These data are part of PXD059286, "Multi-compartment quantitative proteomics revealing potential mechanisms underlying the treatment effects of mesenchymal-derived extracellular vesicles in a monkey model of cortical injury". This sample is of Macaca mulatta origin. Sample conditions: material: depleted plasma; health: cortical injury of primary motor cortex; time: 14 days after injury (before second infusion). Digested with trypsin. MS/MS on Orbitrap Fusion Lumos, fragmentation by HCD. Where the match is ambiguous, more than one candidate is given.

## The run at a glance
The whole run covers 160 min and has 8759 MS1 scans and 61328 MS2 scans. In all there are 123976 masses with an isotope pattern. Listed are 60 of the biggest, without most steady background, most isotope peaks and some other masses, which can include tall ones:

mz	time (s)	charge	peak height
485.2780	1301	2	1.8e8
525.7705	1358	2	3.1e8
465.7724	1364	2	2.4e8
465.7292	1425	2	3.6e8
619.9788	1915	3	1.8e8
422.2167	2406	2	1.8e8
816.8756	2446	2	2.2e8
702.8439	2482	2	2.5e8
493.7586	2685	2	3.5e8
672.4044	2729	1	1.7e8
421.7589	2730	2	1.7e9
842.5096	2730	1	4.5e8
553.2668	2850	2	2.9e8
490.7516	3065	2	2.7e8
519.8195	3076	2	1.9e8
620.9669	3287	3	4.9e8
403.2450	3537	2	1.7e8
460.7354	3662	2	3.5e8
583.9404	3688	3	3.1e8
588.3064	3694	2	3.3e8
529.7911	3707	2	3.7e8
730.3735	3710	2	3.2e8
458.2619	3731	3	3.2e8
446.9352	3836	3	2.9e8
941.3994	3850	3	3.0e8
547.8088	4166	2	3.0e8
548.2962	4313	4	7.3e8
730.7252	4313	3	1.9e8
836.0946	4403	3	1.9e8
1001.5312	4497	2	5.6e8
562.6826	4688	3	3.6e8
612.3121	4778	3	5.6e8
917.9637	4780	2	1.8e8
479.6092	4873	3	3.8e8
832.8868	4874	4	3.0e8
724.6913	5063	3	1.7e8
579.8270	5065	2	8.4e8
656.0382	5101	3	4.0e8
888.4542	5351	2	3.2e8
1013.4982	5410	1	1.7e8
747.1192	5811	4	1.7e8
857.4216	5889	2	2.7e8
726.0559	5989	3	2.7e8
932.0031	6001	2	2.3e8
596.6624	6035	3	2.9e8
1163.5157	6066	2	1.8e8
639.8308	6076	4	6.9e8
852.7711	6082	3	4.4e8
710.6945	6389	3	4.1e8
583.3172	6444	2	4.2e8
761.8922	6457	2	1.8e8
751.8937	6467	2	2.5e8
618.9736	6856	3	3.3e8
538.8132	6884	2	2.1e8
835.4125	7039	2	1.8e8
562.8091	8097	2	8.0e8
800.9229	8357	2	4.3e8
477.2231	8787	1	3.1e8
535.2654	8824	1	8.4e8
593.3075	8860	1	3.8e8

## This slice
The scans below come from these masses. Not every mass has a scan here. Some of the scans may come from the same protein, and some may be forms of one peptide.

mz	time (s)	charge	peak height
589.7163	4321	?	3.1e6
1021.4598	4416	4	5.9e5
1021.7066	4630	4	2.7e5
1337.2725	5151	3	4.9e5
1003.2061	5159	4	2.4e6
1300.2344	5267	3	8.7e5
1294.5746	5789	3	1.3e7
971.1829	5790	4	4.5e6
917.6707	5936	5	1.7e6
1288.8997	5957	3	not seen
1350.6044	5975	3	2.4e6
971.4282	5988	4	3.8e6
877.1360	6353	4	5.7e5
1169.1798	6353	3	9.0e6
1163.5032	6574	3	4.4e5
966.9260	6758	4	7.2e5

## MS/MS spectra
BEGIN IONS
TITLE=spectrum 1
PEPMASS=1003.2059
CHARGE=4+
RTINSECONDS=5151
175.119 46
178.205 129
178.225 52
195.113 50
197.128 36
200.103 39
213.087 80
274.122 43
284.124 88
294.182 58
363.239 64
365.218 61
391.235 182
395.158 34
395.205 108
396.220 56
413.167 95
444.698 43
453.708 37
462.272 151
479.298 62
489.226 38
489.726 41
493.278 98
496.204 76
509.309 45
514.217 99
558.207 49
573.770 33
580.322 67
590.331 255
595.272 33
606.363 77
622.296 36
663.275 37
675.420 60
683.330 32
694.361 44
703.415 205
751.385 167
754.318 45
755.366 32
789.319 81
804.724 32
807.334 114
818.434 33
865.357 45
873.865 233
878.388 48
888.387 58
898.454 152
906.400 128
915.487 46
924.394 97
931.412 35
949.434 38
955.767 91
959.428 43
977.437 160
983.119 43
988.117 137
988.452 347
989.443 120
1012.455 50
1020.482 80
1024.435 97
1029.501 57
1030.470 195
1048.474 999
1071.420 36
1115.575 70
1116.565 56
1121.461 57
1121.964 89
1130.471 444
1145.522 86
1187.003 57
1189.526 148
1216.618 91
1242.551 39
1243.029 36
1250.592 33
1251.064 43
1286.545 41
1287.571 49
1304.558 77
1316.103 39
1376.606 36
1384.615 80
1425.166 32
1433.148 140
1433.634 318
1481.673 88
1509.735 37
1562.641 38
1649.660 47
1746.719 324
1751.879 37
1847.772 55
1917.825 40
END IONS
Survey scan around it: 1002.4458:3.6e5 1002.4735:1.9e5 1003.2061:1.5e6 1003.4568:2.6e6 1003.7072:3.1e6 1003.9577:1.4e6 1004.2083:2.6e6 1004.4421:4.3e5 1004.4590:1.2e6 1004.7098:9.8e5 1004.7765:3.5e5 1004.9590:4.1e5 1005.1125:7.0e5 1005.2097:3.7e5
Peak labels: 175.119 y1 +R; 395.205 y3 +GY; 580.322 y5 +GK; 694.361 y6 +N; 751.385 y7 +G; 898.454 y8 +F; 1029.501 y9 +M; 1189.526 y10 +C[Carbamidomethyl]; 595.272 y10²⁺; 1304.558 y11 +D; 1562.641 y13 +EE; 1649.660 y14 +S; 1746.719 y15 +P; 873.865 y15²⁺; 1847.772 y16 +T; 924.394 y16²⁺; 1024.435 y18²⁺ +AE; 1130.471 y20²⁺ +PD; 1187.003 y21²⁺ +L; 1286.545 y23²⁺ +AQ; 1384.615 y25²⁺ +PV; 1433.148 y26²⁺ +P; 955.767 y26³⁺; 1481.673 y27²⁺ +P; 988.117 y27³⁺; 663.275 b6; 807.334 b8 +GS; 906.400 b9 +V; 453.708 b9²⁺; 977.437 b10 +A; 489.226 b10²⁺; 1048.474 b11 +A; 1145.522 b12 +P; 1509.735 b16; 755.366 b16²⁺; 1012.455 y9-NH3; 865.357 y15-NH3²⁺; 1121.461 y20-H2O²⁺; 1121.964 y20-NH3²⁺; 789.319 b8-H2O; 395.158 b8-H2O²⁺; 888.387 b9-H2O; 444.698 b9-H2O²⁺; 959.428 b10-H2O; 1030.470 b11-H2O; 1020.482 a11; 195.113 PP internal; 197.128 PV internal; 200.103 AQ internal; 213.087 PD internal; 284.124 PDA internal; 294.182 PPV internal; 365.218 PPVA internal; 391.235 PPPV internal; 413.167 PDAE internal; 462.272 PPPVA internal; 493.278 PPVAQ internal; 509.309 PVAQL internal; 514.217 PDAET internal; 558.207 PSEED internal; 590.331 PPPVAQ internal; 606.363 PPVAQL internal; 489.726 b10²⁺ M+1; 988.452 y27³⁺ M+1
Rank 1: KC[Carbamidomethyl]SGTEGSVAAPPPVAQLPDAETPSEEDC[Carbamidomethyl]MFGNGKGYR
Estimated probability: 0.99

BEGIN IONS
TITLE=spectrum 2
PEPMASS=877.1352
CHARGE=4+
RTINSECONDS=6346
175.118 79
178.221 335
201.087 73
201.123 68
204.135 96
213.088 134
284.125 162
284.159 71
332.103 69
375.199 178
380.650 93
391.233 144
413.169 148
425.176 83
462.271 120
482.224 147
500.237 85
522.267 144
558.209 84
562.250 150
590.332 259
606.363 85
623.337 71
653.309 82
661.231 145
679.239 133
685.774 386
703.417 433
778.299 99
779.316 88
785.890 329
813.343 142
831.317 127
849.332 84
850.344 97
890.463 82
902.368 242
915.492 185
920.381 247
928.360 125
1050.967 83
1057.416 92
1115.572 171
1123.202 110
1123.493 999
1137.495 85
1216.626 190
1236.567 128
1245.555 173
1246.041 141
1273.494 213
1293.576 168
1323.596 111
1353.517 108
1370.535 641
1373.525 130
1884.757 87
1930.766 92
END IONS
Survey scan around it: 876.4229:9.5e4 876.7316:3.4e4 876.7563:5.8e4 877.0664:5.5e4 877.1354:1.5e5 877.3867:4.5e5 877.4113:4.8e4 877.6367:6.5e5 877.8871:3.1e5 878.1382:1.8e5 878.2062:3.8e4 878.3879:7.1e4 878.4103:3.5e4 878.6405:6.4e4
Peak labels: 204.135 y2 +GK; 375.199 y4 +GN; 522.267 y5 +F; 653.309 y6 +M; 813.343 y7 +C[Carbamidomethyl]; 928.360 y8 +D; 1057.416 y9 +E; 1273.494 y11 +SE; 1370.535 y12 +P; 685.774 y12²⁺; 1293.576 y24²⁺; 679.239 b7; 778.299 b8 +V; 849.332 b9 +A; 920.381 b10 +A; 1353.517 y12-NH3; 661.231 b7-H2O; 831.317 b9-H2O; 902.368 b10-H2O; 284.125 PDA internal; 391.233 PPPV internal; 413.169 PDAE internal; 462.271 PPPVA internal; 558.209 PSEED internal; 590.332 PPPVAQ internal; 606.363 PPVAQL internal
Rank 1: C[Carbamidomethyl]SGTEGSVAAPPPVAQLPDAETPSEEDC[Carbamidomethyl]MFGNGK
Estimated probability: 0.90

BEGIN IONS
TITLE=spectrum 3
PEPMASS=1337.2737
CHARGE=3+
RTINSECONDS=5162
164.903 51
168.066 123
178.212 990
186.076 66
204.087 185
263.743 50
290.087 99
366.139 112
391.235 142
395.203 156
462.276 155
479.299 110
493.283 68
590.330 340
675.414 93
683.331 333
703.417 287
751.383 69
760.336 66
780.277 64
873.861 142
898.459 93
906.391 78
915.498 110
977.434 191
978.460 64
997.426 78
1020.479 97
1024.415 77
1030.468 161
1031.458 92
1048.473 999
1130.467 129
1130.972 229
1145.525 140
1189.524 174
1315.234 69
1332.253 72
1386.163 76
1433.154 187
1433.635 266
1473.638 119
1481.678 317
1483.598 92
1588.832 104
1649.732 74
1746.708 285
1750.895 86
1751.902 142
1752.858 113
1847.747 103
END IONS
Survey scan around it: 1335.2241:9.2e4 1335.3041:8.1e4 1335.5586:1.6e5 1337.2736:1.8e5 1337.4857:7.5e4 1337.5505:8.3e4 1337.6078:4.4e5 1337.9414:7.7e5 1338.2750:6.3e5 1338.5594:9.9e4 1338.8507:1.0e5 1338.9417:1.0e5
Same neutral mass as scan 1, at another charge and at about the same time. Recurring here: scan 1's y10, y15, y15²⁺, y16, y18²⁺, y20²⁺, y26²⁺ and y27²⁺.
Peak labels: 395.203 y3 +GYR; 751.383 y7; 898.459 y8 +F; 1189.524 y10 +C[Carbamidomethyl]M; 1746.708 y15; 873.861 y15²⁺; 1847.747 y16 +T; 1024.415 y18²⁺ +AE; 1130.467 y20²⁺ +PD; 1433.154 y26²⁺; 1481.678 y27²⁺ +P; 906.391 b9; 977.434 b10 +A; 1048.473 b11 +A; 1145.525 b12 +P; 1750.895 b18; 1030.468 b11-H2O; 1031.458 b11-NH3; 1649.732 b32-H2O²⁺; 1020.479 a11; 391.235 PPPV internal; 590.330 PPPVAQ internal; 1130.972 y20²⁺ M+1; 1751.902 b18 M+1
Rank 1: KC[Carbamidomethyl]SGTEGSVAAPPPVAQLPDAETPSEEDC[Carbamidomethyl]MFGNGKGYR
Estimated probability: 0.90

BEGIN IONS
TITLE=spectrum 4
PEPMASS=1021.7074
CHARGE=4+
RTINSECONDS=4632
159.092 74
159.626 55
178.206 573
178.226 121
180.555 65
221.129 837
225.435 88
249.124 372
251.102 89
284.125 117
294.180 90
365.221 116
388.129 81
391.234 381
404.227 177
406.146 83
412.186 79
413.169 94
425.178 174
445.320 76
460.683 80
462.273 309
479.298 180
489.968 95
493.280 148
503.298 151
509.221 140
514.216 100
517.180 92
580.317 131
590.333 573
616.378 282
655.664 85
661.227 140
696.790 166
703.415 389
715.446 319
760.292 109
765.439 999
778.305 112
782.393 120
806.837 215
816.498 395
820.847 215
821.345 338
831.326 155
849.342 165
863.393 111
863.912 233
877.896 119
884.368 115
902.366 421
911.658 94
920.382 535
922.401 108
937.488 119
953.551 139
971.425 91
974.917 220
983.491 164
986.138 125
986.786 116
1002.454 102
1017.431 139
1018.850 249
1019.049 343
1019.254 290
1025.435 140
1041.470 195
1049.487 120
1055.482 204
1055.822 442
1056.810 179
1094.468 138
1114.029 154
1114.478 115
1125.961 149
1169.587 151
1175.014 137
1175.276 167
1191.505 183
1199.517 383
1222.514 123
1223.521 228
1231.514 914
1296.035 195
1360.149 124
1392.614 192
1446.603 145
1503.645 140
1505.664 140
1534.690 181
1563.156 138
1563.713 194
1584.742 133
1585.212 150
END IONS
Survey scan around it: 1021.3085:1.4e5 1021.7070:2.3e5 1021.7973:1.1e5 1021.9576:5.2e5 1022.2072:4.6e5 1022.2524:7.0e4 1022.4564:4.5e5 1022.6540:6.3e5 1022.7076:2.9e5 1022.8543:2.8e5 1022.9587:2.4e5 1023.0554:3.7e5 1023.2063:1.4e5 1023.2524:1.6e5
Against scan 2, the neutral mass is about 578.29 Da heavier. Recurring here: that scan's b8, b9 and b10. Moved by the same mass, divided by the ion's charge: scan 2's y12²⁺ to 974.917 (y17²⁺ here).
Peak labels: 580.317 y5; 765.439 y7 +GK; 937.488 y9 +GN[Deamidated]; 974.917 y17²⁺; 1025.435 y18²⁺ +T; 1231.514 y22²⁺; 821.345 y22³⁺; 1055.482 y29³⁺; 406.146 b4; 778.305 b8; 849.342 b9 +A; 920.382 b10 +A; 1017.431 b11 +P; 1114.478 b12 +P; 1199.517 y22-CH4SO²⁺; 1222.514 y22-H2O²⁺; 388.129 b4-H2O; 661.227 b7-H2O; 760.292 b8-H2O; 831.326 b9-H2O; 902.366 b10-H2O; 284.125 PDA internal; 294.180 PPV internal; 365.221 PPVA internal; 391.234 PPPV internal; 413.169 PDAE internal; 462.273 PPPVA internal; 493.280 PPVAQ internal; 514.216 PDAET internal; 590.333 PPPVAQ internal; 1055.822 y29³⁺ M+1
Rank 1: C[Carbamidomethyl]SGTEGSVAAPPPVAQLPDAETPSEEDC[Carbamidomethyl]M[Oxidation]FGN[Deamidated]GKGYRGK
Estimated probability: 0.80

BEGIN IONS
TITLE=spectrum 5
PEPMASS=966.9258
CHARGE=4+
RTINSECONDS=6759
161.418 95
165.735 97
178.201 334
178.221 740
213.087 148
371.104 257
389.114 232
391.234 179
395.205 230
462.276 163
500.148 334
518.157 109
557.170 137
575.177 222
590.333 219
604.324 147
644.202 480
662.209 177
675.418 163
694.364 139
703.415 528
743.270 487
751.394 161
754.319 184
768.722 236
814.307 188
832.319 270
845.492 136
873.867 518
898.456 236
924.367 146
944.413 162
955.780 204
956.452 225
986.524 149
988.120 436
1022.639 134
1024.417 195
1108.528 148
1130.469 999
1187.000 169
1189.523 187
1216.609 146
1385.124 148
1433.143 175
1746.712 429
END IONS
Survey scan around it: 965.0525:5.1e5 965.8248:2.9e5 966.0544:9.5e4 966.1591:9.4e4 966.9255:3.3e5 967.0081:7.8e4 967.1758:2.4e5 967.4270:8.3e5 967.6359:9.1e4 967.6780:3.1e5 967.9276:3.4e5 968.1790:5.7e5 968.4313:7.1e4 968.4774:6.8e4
Peak labels: 395.205 y3 +GYR; 694.364 y6 +NGK; 751.394 y7 +G; 898.456 y8 +F; 1189.523 y10 +C[Carbamidomethyl]M; 1746.712 y15; 873.867 y15²⁺; 1130.469 y20²⁺; 1187.000 y21²⁺ +L; 1433.143 y26²⁺; 988.120 y27³⁺ +P; 389.114 b4; 518.157 b5 +E; 575.177 b6 +G; 662.209 b7 +S; 832.319 b9 +VA; 371.104 b4-H2O; 500.148 b5-H2O; 557.170 b6-H2O; 644.202 b7-H2O; 743.270 b8-H2O; 814.307 b9-H2O; 213.087 PD internal; 391.234 PPPV internal; 462.276 PPPVA internal; 590.333 PPPVAQ internal
Rank 1: C[Pyro-carbamidomethyl]SGTEGSVAAPPPVAQLPDAETPSEEDC[Carbamidomethyl]MFGNGKGYR
Estimated probability: 0.35

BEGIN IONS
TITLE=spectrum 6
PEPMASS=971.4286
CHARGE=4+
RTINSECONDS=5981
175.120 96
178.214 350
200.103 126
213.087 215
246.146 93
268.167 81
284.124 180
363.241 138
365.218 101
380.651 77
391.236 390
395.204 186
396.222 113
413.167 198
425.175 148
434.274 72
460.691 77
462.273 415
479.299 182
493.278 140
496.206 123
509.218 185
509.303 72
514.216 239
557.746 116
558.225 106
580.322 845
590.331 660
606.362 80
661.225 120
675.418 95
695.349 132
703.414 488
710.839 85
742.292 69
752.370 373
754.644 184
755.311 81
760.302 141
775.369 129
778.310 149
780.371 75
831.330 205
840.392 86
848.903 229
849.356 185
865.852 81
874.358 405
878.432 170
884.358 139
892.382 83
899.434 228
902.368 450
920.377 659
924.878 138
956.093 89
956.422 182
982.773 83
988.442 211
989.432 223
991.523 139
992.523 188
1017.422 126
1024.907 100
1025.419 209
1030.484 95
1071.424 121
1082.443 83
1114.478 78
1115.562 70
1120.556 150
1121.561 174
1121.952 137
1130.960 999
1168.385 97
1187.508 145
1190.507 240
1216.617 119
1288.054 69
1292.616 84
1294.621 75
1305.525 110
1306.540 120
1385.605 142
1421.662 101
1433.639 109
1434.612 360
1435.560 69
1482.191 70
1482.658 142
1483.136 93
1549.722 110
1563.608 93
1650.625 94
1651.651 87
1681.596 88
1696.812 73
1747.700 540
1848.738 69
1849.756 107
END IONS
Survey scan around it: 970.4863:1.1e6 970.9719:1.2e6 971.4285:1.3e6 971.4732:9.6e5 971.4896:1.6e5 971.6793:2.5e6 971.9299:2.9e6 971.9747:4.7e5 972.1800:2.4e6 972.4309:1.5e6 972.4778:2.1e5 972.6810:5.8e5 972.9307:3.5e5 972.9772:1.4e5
Relative to scan 1, this peptide measures about 127.11 Da lighter. The peaks in common include that scan's y1, y3 and y5.
Peak labels: 175.120 y1 +R; 395.204 y3 +GY; 580.322 y5 +GK; 695.349 y6 +N[Deamidated]; 752.370 y7 +G; 899.434 y8 +F; 1030.484 y9 +M; 1190.507 y10 +C[Carbamidomethyl]; 1305.525 y11 +D; 1563.608 y13 +EE; 1650.625 y14 +S; 1747.700 y15 +P; 874.358 y15²⁺; 1848.738 y16 +T; 924.878 y16²⁺; 1024.907 y18²⁺ +AE; 1082.443 y19²⁺ +D; 1130.960 y20²⁺ +P; 1187.508 y21²⁺ +L; 1433.639 y26²⁺; 956.093 y26³⁺; 1482.191 y27²⁺ +P; 988.442 y27³⁺; 778.310 b8; 849.356 b9 +A; 920.377 b10 +A; 1017.422 b11 +P; 1114.478 b12 +P; 865.852 y15-NH3²⁺; 1121.952 y20-H2O²⁺; 661.225 b7-H2O; 760.302 b8-H2O; 831.330 b9-H2O; 902.368 b10-H2O; 1292.616 b14-H2O; 892.382 a10; 989.432 a11; 200.103 AQ internal; 213.087 PD internal; 268.167 PVA internal; 284.124 PDA internal; 365.218 PPVA internal; 391.236 PPPV internal; 396.222 PVAQ internal; 413.167 PDAE internal; 462.273 PPPVA internal; 493.278 PPVAQ internal; 514.216 PDAET internal; 590.331 PPPVAQ internal; 606.362 PPVAQL internal; 956.422 y26³⁺ M+1; 1849.756 y16 M+1
Rank 1: C[Carbamidomethyl]SGTEGSVAAPPPVAQLPDAETPSEEDC[Carbamidomethyl]MFGN[Deamidated]GKGYR
Estimated probability: 0.99

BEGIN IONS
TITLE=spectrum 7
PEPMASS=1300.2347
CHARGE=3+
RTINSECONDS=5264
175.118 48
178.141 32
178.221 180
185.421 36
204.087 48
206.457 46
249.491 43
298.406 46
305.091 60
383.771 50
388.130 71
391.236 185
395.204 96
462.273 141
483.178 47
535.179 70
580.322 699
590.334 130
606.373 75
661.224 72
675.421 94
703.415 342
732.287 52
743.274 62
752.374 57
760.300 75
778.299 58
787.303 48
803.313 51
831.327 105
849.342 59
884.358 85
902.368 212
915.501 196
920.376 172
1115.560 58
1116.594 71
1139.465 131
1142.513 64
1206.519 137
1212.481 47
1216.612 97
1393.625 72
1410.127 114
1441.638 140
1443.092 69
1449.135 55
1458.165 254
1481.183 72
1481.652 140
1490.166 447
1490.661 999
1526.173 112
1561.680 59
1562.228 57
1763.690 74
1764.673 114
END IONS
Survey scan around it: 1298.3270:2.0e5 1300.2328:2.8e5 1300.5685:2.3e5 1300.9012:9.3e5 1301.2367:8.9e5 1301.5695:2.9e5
Relative to scan 6, this peptide measures about 16.00 Da heavier. Shared peaks include scan 6's b8, b9, b10, y1, y3, y5 and y7. Shifted by that mass, divided by the ion's charge: that scan's y10 to 1206.519, y15 to 1763.690, y26²⁺ to 1441.638, y27²⁺ to 1490.166.
Peak labels: 175.118 y1 +R; 395.204 y3 +GY; 580.322 y5 +GK; 752.374 y7 +GN[Deamidated]; 1206.519 y10 +C[Carbamidomethyl]M[Oxidation]F; 1763.690 y15; 1441.638 y26²⁺; 1490.166 y27²⁺ +P; 305.091 b3 +C[Carbamidomethyl]SG; 535.179 b5 +TE; 778.299 b8 +GSV; 849.342 b9 +A; 920.376 b10 +A; 1142.513 y10-CH4SO; 1458.165 y27-CH4SO²⁺; 1481.183 y27-H2O²⁺; 1481.652 y27-NH3²⁺; 388.130 b4-H2O; 661.224 b7-H2O; 760.300 b8-H2O; 831.327 b9-H2O; 902.368 b10-H2O; 391.236 PPPV internal; 462.273 PPPVA internal; 590.334 PPPVAQ internal; 1490.661 y27²⁺ M+1
Rank 1: C[Carbamidomethyl]SGTEGSVAAPPPVAQLPDAETPSEEDC[Carbamidomethyl]M[Oxidation]FGN[Deamidated]GKGYR
Estimated probability: 0.90

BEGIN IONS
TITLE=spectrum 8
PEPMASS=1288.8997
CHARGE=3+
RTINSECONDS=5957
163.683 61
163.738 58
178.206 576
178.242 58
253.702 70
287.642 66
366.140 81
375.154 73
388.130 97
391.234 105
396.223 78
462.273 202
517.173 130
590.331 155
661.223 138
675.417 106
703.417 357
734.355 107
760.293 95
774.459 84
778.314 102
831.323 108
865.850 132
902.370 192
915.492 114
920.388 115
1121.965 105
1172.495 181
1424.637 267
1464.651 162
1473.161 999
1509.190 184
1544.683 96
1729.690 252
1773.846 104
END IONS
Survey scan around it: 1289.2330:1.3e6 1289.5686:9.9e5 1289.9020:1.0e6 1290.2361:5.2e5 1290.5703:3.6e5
Peak labels: 734.355 y7; 1172.495 y10 +C[Carbamidomethyl]MF; 1729.690 y15; 1121.965 y20²⁺; 1424.637 y26²⁺; 1473.161 y27²⁺ +P; 778.314 b8; 920.388 b10 +AA; 1464.651 y27-NH3²⁺; 388.130 b4-H2O; 517.173 b5-H2O; 661.223 b7-H2O; 760.293 b8-H2O; 831.323 b9-H2O; 902.370 b10-H2O; 375.154 SGTE internal; 391.234 PPPV internal; 396.223 PVAQ internal; 462.273 PPPVA internal; 590.331 PPPVAQ internal
Rank 1: C[Carbamidomethyl]SGTEGSVAAPPPVAQLPDAETPSEEDC[Carbamidomethyl]MFGN[Ammonia-loss]GKGYR
Estimated probability: 0.35

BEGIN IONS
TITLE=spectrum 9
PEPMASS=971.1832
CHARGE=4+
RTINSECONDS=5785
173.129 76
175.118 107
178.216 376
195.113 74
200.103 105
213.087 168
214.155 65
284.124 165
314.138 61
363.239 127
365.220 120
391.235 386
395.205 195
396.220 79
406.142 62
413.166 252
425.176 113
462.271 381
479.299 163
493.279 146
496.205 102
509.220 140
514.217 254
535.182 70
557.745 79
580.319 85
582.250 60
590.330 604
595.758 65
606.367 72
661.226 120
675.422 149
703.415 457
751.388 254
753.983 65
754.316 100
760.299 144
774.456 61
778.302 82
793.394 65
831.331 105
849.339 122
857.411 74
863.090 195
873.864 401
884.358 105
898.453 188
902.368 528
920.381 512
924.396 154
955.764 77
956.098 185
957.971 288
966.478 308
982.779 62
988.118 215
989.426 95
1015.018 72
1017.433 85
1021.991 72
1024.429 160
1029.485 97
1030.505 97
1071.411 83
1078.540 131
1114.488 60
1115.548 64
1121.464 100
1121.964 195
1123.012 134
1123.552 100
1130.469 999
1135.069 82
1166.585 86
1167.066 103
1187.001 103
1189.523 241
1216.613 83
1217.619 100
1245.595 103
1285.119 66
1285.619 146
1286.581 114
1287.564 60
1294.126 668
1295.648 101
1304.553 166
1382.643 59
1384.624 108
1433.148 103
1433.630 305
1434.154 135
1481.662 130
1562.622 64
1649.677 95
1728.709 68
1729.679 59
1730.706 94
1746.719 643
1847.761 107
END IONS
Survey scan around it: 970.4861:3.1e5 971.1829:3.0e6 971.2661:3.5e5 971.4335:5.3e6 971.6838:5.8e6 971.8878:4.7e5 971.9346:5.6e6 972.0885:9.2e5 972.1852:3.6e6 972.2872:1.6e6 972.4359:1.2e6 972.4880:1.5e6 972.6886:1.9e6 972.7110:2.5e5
Compared with scan 6, the neutral mass is about 0.98 Da lighter. Recurring here: scan 6's b8, b9, b10, b11, b12, y1, y3 and y5. Moved by the same mass: that scan's y7 to 751.388, y8 to 898.453, y9 to 1029.485, y10 to 1189.523, y11 to 1304.553.
Peak labels: 175.118 y1 +R; 395.205 y3 +GY; 580.319 y5 +GK; 751.388 y7 +GN; 898.453 y8 +F; 1029.485 y9 +M; 1189.523 y10 +C[Carbamidomethyl]; 1304.553 y11 +D; 1562.622 y13 +EE; 1649.677 y14 +S; 1746.719 y15 +P; 873.864 y15²⁺; 1847.761 y16 +T; 924.396 y16²⁺; 1024.429 y18²⁺ +AE; 1130.469 y20²⁺ +PD; 753.983 y20³⁺; 1187.001 y21²⁺ +L; 1286.581 y23²⁺ +AQ; 1384.624 y25²⁺ +PV; 1433.148 y26²⁺ +P; 955.764 y26³⁺; 1481.662 y27²⁺ +P; 988.118 y27³⁺; 406.142 b4; 535.182 b5 +E; 778.302 b8 +GSV; 849.339 b9 +A; 920.381 b10 +A; 1017.433 b11 +P; 1114.488 b12 +P; 1728.709 y15-H2O; 1729.679 y15-NH3; 1121.464 y20-H2O²⁺; 1121.964 y20-NH3²⁺; 661.226 b7-H2O; 760.299 b8-H2O; 831.331 b9-H2O; 902.368 b10-H2O; 195.113 PP internal; 200.103 AQ internal; 213.087 PD internal; 284.124 PDA internal; 314.138 PSE internal; 365.220 PPVA internal; 391.235 PPPV internal; 413.166 PDAE internal; 462.271 PPPVA internal; 493.279 PPVAQ internal; 514.217 PDAET internal; 590.330 PPPVAQ internal; 754.316 y20³⁺ M+1; 956.098 y26³⁺ M+1
Rank 1: C[Carbamidomethyl]SGTEGSVAAPPPVAQLPDAETPSEEDC[Carbamidomethyl]MFGNGKGYR
Estimated probability: 0.99

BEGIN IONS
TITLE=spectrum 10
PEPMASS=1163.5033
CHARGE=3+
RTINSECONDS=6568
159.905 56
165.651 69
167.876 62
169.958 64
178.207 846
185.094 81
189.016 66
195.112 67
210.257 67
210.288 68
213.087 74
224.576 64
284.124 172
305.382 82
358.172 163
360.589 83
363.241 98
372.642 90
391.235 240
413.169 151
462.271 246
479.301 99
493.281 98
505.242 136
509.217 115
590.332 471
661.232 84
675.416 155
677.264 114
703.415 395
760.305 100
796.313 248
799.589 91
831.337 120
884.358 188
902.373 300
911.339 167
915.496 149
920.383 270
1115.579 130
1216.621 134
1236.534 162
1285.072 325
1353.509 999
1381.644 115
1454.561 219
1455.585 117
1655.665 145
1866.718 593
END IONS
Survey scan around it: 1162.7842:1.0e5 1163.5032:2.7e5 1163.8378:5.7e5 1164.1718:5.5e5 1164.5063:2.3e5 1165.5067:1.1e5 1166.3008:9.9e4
Peak labels: 358.172 y4; 505.242 y5 +F; 796.313 y7 +C[Carbamidomethyl]M; 911.339 y8 +D; 1353.509 y12; 677.264 y12²⁺; 1454.561 y13 +T; 1866.718 y17; 1236.534 y23²⁺; 1285.072 y24²⁺ +P; 920.383 b10; 1381.644 b15; 284.124 y3-NH3; 661.232 b7-H2O; 831.337 b9-H2O; 902.373 b10-H2O; 185.094 PS internal; 195.112 PP internal; 213.087 PD internal; 391.235 PPPV internal; 413.169 PDAE internal; 462.271 PPPVA internal; 493.281 PPVAQ internal; 590.332 PPPVAQ internal
Rank 1: C[Carbamidomethyl]SGTEGSVAAPPPVAQLPDAETPSEEDC[Carbamidomethyl]MFGN[Ammonia-loss]GK
Estimated probability: 0.40

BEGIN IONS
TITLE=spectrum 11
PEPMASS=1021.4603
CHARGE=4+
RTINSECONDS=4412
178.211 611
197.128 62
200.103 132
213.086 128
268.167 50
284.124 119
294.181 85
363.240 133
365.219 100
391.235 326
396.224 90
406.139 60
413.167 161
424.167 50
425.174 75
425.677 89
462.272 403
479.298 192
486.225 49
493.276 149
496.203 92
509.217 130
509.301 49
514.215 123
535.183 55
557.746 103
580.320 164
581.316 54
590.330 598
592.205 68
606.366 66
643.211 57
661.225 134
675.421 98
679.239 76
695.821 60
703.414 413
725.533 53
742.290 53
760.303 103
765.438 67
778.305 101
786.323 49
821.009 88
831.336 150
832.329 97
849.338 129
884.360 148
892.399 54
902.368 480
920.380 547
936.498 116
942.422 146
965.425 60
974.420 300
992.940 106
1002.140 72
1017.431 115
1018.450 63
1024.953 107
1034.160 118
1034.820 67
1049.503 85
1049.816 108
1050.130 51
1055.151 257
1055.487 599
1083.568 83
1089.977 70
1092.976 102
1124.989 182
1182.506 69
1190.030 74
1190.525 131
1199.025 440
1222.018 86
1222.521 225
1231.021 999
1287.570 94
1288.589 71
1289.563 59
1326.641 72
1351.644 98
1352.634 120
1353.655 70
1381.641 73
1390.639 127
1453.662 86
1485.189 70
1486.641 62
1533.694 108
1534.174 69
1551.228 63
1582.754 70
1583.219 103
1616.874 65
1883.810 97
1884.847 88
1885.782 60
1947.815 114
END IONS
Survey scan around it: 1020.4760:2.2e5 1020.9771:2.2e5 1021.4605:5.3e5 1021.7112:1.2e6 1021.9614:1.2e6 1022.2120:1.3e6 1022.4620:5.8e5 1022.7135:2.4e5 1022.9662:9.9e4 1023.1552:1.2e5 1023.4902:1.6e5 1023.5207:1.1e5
Compared with scan 7, this peptide measures about 184.13 Da heavier. Recurring here: scan 7's b5, b8, b9 and b10. Shifted by that mass, divided by the ion's charge: that scan's y7 to 936.498 (y9 here), y10 to 1390.639 (y12 here), y15 to 1947.815 (y17 here), y26²⁺ to 1533.694 (y28²⁺ here).
Peak labels: 580.320 y5; 765.438 y7 +GK; 936.498 y9 +GN; 1083.568 y10 +F; 1390.639 y12 +C[Carbamidomethyl]M[Oxidation]; 695.821 y12²⁺; 1947.815 y17; 974.420 y17²⁺; 1024.953 y18²⁺ +T; 1124.989 y20²⁺ +AE; 1182.506 y21²⁺ +D; 1231.021 y22²⁺ +P; 821.009 y22³⁺; 1287.570 y23²⁺ +L; 1485.189 y27²⁺; 1533.694 y28²⁺ +P; 1055.151 y29³⁺ +P; 406.139 b4; 535.183 b5 +E; 592.205 b6 +G; 679.239 b7 +S; 778.305 b8 +V; 849.338 b9 +A; 920.380 b10 +A; 1017.431 b11 +P; 1381.641 b15; 1326.641 y12-CH4SO; 942.422 y17-CH4SO²⁺; 965.425 y17-H2O²⁺; 992.940 y18-CH4SO²⁺; 1199.025 y22-CH4SO²⁺; 1222.018 y22-H2O²⁺; 1222.521 y22-NH3²⁺; 661.225 b7-H2O; 760.303 b8-H2O; 831.336 b9-H2O; 902.368 b10-H2O; 1353.655 a15; 268.167 PVA internal; 284.124 PDA internal; 294.181 PPV internal; 365.219 PPVA internal; 391.235 PPPV internal; 396.224 PVAQ internal; 413.167 PDAE internal; 462.272 PPPVA internal; 493.276 PPVAQ internal; 514.215 PDAET internal; 590.330 PPPVAQ internal; 606.366 PPVAQL internal; 1055.487 y29³⁺ M+1
Rank 1: C[Carbamidomethyl]SGTEGSVAAPPPVAQLPDAETPSEEDC[Carbamidomethyl]M[Oxidation]FGNGKGYRGK
Estimated probability: 0.99

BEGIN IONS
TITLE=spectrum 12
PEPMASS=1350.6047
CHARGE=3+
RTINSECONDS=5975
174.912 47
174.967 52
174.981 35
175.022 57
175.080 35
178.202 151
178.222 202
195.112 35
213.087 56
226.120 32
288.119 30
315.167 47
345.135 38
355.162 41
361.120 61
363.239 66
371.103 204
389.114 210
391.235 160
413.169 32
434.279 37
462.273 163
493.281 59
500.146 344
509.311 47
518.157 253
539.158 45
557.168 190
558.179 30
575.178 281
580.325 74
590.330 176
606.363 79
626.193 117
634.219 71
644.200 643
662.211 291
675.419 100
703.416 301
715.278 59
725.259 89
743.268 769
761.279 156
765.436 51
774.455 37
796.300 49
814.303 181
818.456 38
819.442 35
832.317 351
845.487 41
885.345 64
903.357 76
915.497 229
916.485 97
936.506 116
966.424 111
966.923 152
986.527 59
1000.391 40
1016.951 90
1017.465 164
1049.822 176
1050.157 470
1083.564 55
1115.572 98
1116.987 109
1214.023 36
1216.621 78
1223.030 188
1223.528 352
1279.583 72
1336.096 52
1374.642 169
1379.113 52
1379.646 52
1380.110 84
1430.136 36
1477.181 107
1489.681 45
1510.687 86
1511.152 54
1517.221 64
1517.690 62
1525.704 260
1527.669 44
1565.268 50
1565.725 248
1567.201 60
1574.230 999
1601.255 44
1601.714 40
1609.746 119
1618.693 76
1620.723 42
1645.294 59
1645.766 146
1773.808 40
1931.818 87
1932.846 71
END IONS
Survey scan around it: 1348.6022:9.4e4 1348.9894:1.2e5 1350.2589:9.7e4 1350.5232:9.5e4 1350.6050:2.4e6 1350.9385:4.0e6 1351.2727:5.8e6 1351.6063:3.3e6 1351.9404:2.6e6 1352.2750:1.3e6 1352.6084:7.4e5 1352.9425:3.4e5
Compared with scan 11, this peptide measures about 33.02 Da lighter. The peaks in common include scan 11's y5, y7, y9 and y10.
Peak labels: 580.325 y5; 765.436 y7 +GK; 936.506 y9 +GN; 1083.564 y10 +F; 1374.642 y12 +C[Carbamidomethyl]M; 1489.681 y13 +D; 1618.693 y14 +E; 1931.818 y17 +PSE; 966.424 y17²⁺; 1016.951 y18²⁺ +T; 1116.987 y20²⁺ +AE; 1223.030 y22²⁺ +PD; 1279.583 y23²⁺ +L; 1379.113 y25²⁺ +AQ; 1477.181 y27²⁺ +PV; 1525.704 y28²⁺ +P; 1574.230 y29²⁺ +P; 1609.746 y30²⁺ +A; 1645.294 y31²⁺ +A; 389.114 b4; 518.157 b5 +E; 575.178 b6 +G; 662.211 b7 +S; 761.279 b8 +V; 832.317 b9 +A; 903.357 b10 +A; 1000.391 b11 +P; 1601.714 y14-NH3; 1214.023 y22-H2O²⁺; 1565.725 y29-NH3²⁺; 1601.255 y30-NH3²⁺; 371.103 b4-H2O; 500.146 b5-H2O; 557.168 b6-H2O; 644.200 b7-H2O; 743.268 b8-H2O; 814.303 b9-H2O; 885.345 b10-H2O; 361.120 a4; 634.219 a7; 195.112 PP internal; 213.087 PD internal; 288.119 GTE internal; 315.167 GSVA internal; 391.235 PPPV internal; 413.169 PDAE internal; 462.273 PPPVA internal; 493.281 PPVAQ internal; 509.311 PVAQL internal; 590.330 PPPVAQ internal; 606.363 PPVAQL internal; 966.923 y17²⁺ M+1; 1223.528 y22²⁺ M+1
Rank 1: C[Pyro-carbamidomethyl]SGTEGSVAAPPPVAQLPDAETPSEEDC[Carbamidomethyl]MFGNGKGYRGK
Estimated probability: 0.70

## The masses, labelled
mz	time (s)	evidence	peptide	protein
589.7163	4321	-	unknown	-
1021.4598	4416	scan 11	C[Carbamidomethyl]SGTEGSVAAPPPVAQLPDAETPSEEDC[Carbamidomethyl]M[Oxidation]FGNGKGYRGK	PLG
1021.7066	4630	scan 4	C[Carbamidomethyl]SGTEGSVAAPPPVAQLPDAETPSEEDC[Carbamidomethyl]M[Oxidation]FGN[Deamidated]GKGYRGK (uncertain)	PLG, if the peptide is right
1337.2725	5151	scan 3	KC[Carbamidomethyl]SGTEGSVAAPPPVAQLPDAETPSEEDC[Carbamidomethyl]MFGNGKGYR	PLG
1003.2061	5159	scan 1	KC[Carbamidomethyl]SGTEGSVAAPPPVAQLPDAETPSEEDC[Carbamidomethyl]MFGNGKGYR	PLG
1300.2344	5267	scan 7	C[Carbamidomethyl]SGTEGSVAAPPPVAQLPDAETPSEEDC[Carbamidomethyl]M[Oxidation]FGN[Deamidated]GKGYR	PLG
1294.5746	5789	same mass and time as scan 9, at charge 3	C[Carbamidomethyl]SGTEGSVAAPPPVAQLPDAETPSEEDC[Carbamidomethyl]MFGNGKGYR	PLG
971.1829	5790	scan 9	C[Carbamidomethyl]SGTEGSVAAPPPVAQLPDAETPSEEDC[Carbamidomethyl]MFGNGKGYR	PLG
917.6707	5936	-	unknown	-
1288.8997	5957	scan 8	C[Carbamidomethyl]SGTEGSVAAPPPVAQLPDAETPSEEDC[Carbamidomethyl]MFGN[Ammonia-loss]GKGYR (only a guess)	PLG, if the peptide is right
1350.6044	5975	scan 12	C[Pyro-carbamidomethyl]SGTEGSVAAPPPVAQLPDAETPSEEDC[Carbamidomethyl]MFGNGKGYRGK (uncertain)	PLG, if the peptide is right
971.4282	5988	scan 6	C[Carbamidomethyl]SGTEGSVAAPPPVAQLPDAETPSEEDC[Carbamidomethyl]MFGN[Deamidated]GKGYR	PLG
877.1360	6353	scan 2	C[Carbamidomethyl]SGTEGSVAAPPPVAQLPDAETPSEEDC[Carbamidomethyl]MFGNGK	PLG
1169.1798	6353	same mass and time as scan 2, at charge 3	C[Carbamidomethyl]SGTEGSVAAPPPVAQLPDAETPSEEDC[Carbamidomethyl]MFGNGK	PLG
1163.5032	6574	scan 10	C[Carbamidomethyl]SGTEGSVAAPPPVAQLPDAETPSEEDC[Carbamidomethyl]MFGN[Ammonia-loss]GK (only a guess)	PLG, if the peptide is right
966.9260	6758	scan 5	C[Pyro-carbamidomethyl]SGTEGSVAAPPPVAQLPDAETPSEEDC[Carbamidomethyl]MFGNGKGYR (only a guess)	PLG, if the peptide is right

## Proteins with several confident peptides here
- Scans 1, 2, 3, 6, 7, 9 and 11: 4 peptides of Plasminogen (PLG, P12545). These scans cover residues 453-492 of its 810 residues. Scans 4, 5, 8, 10 and 12 may belong here too.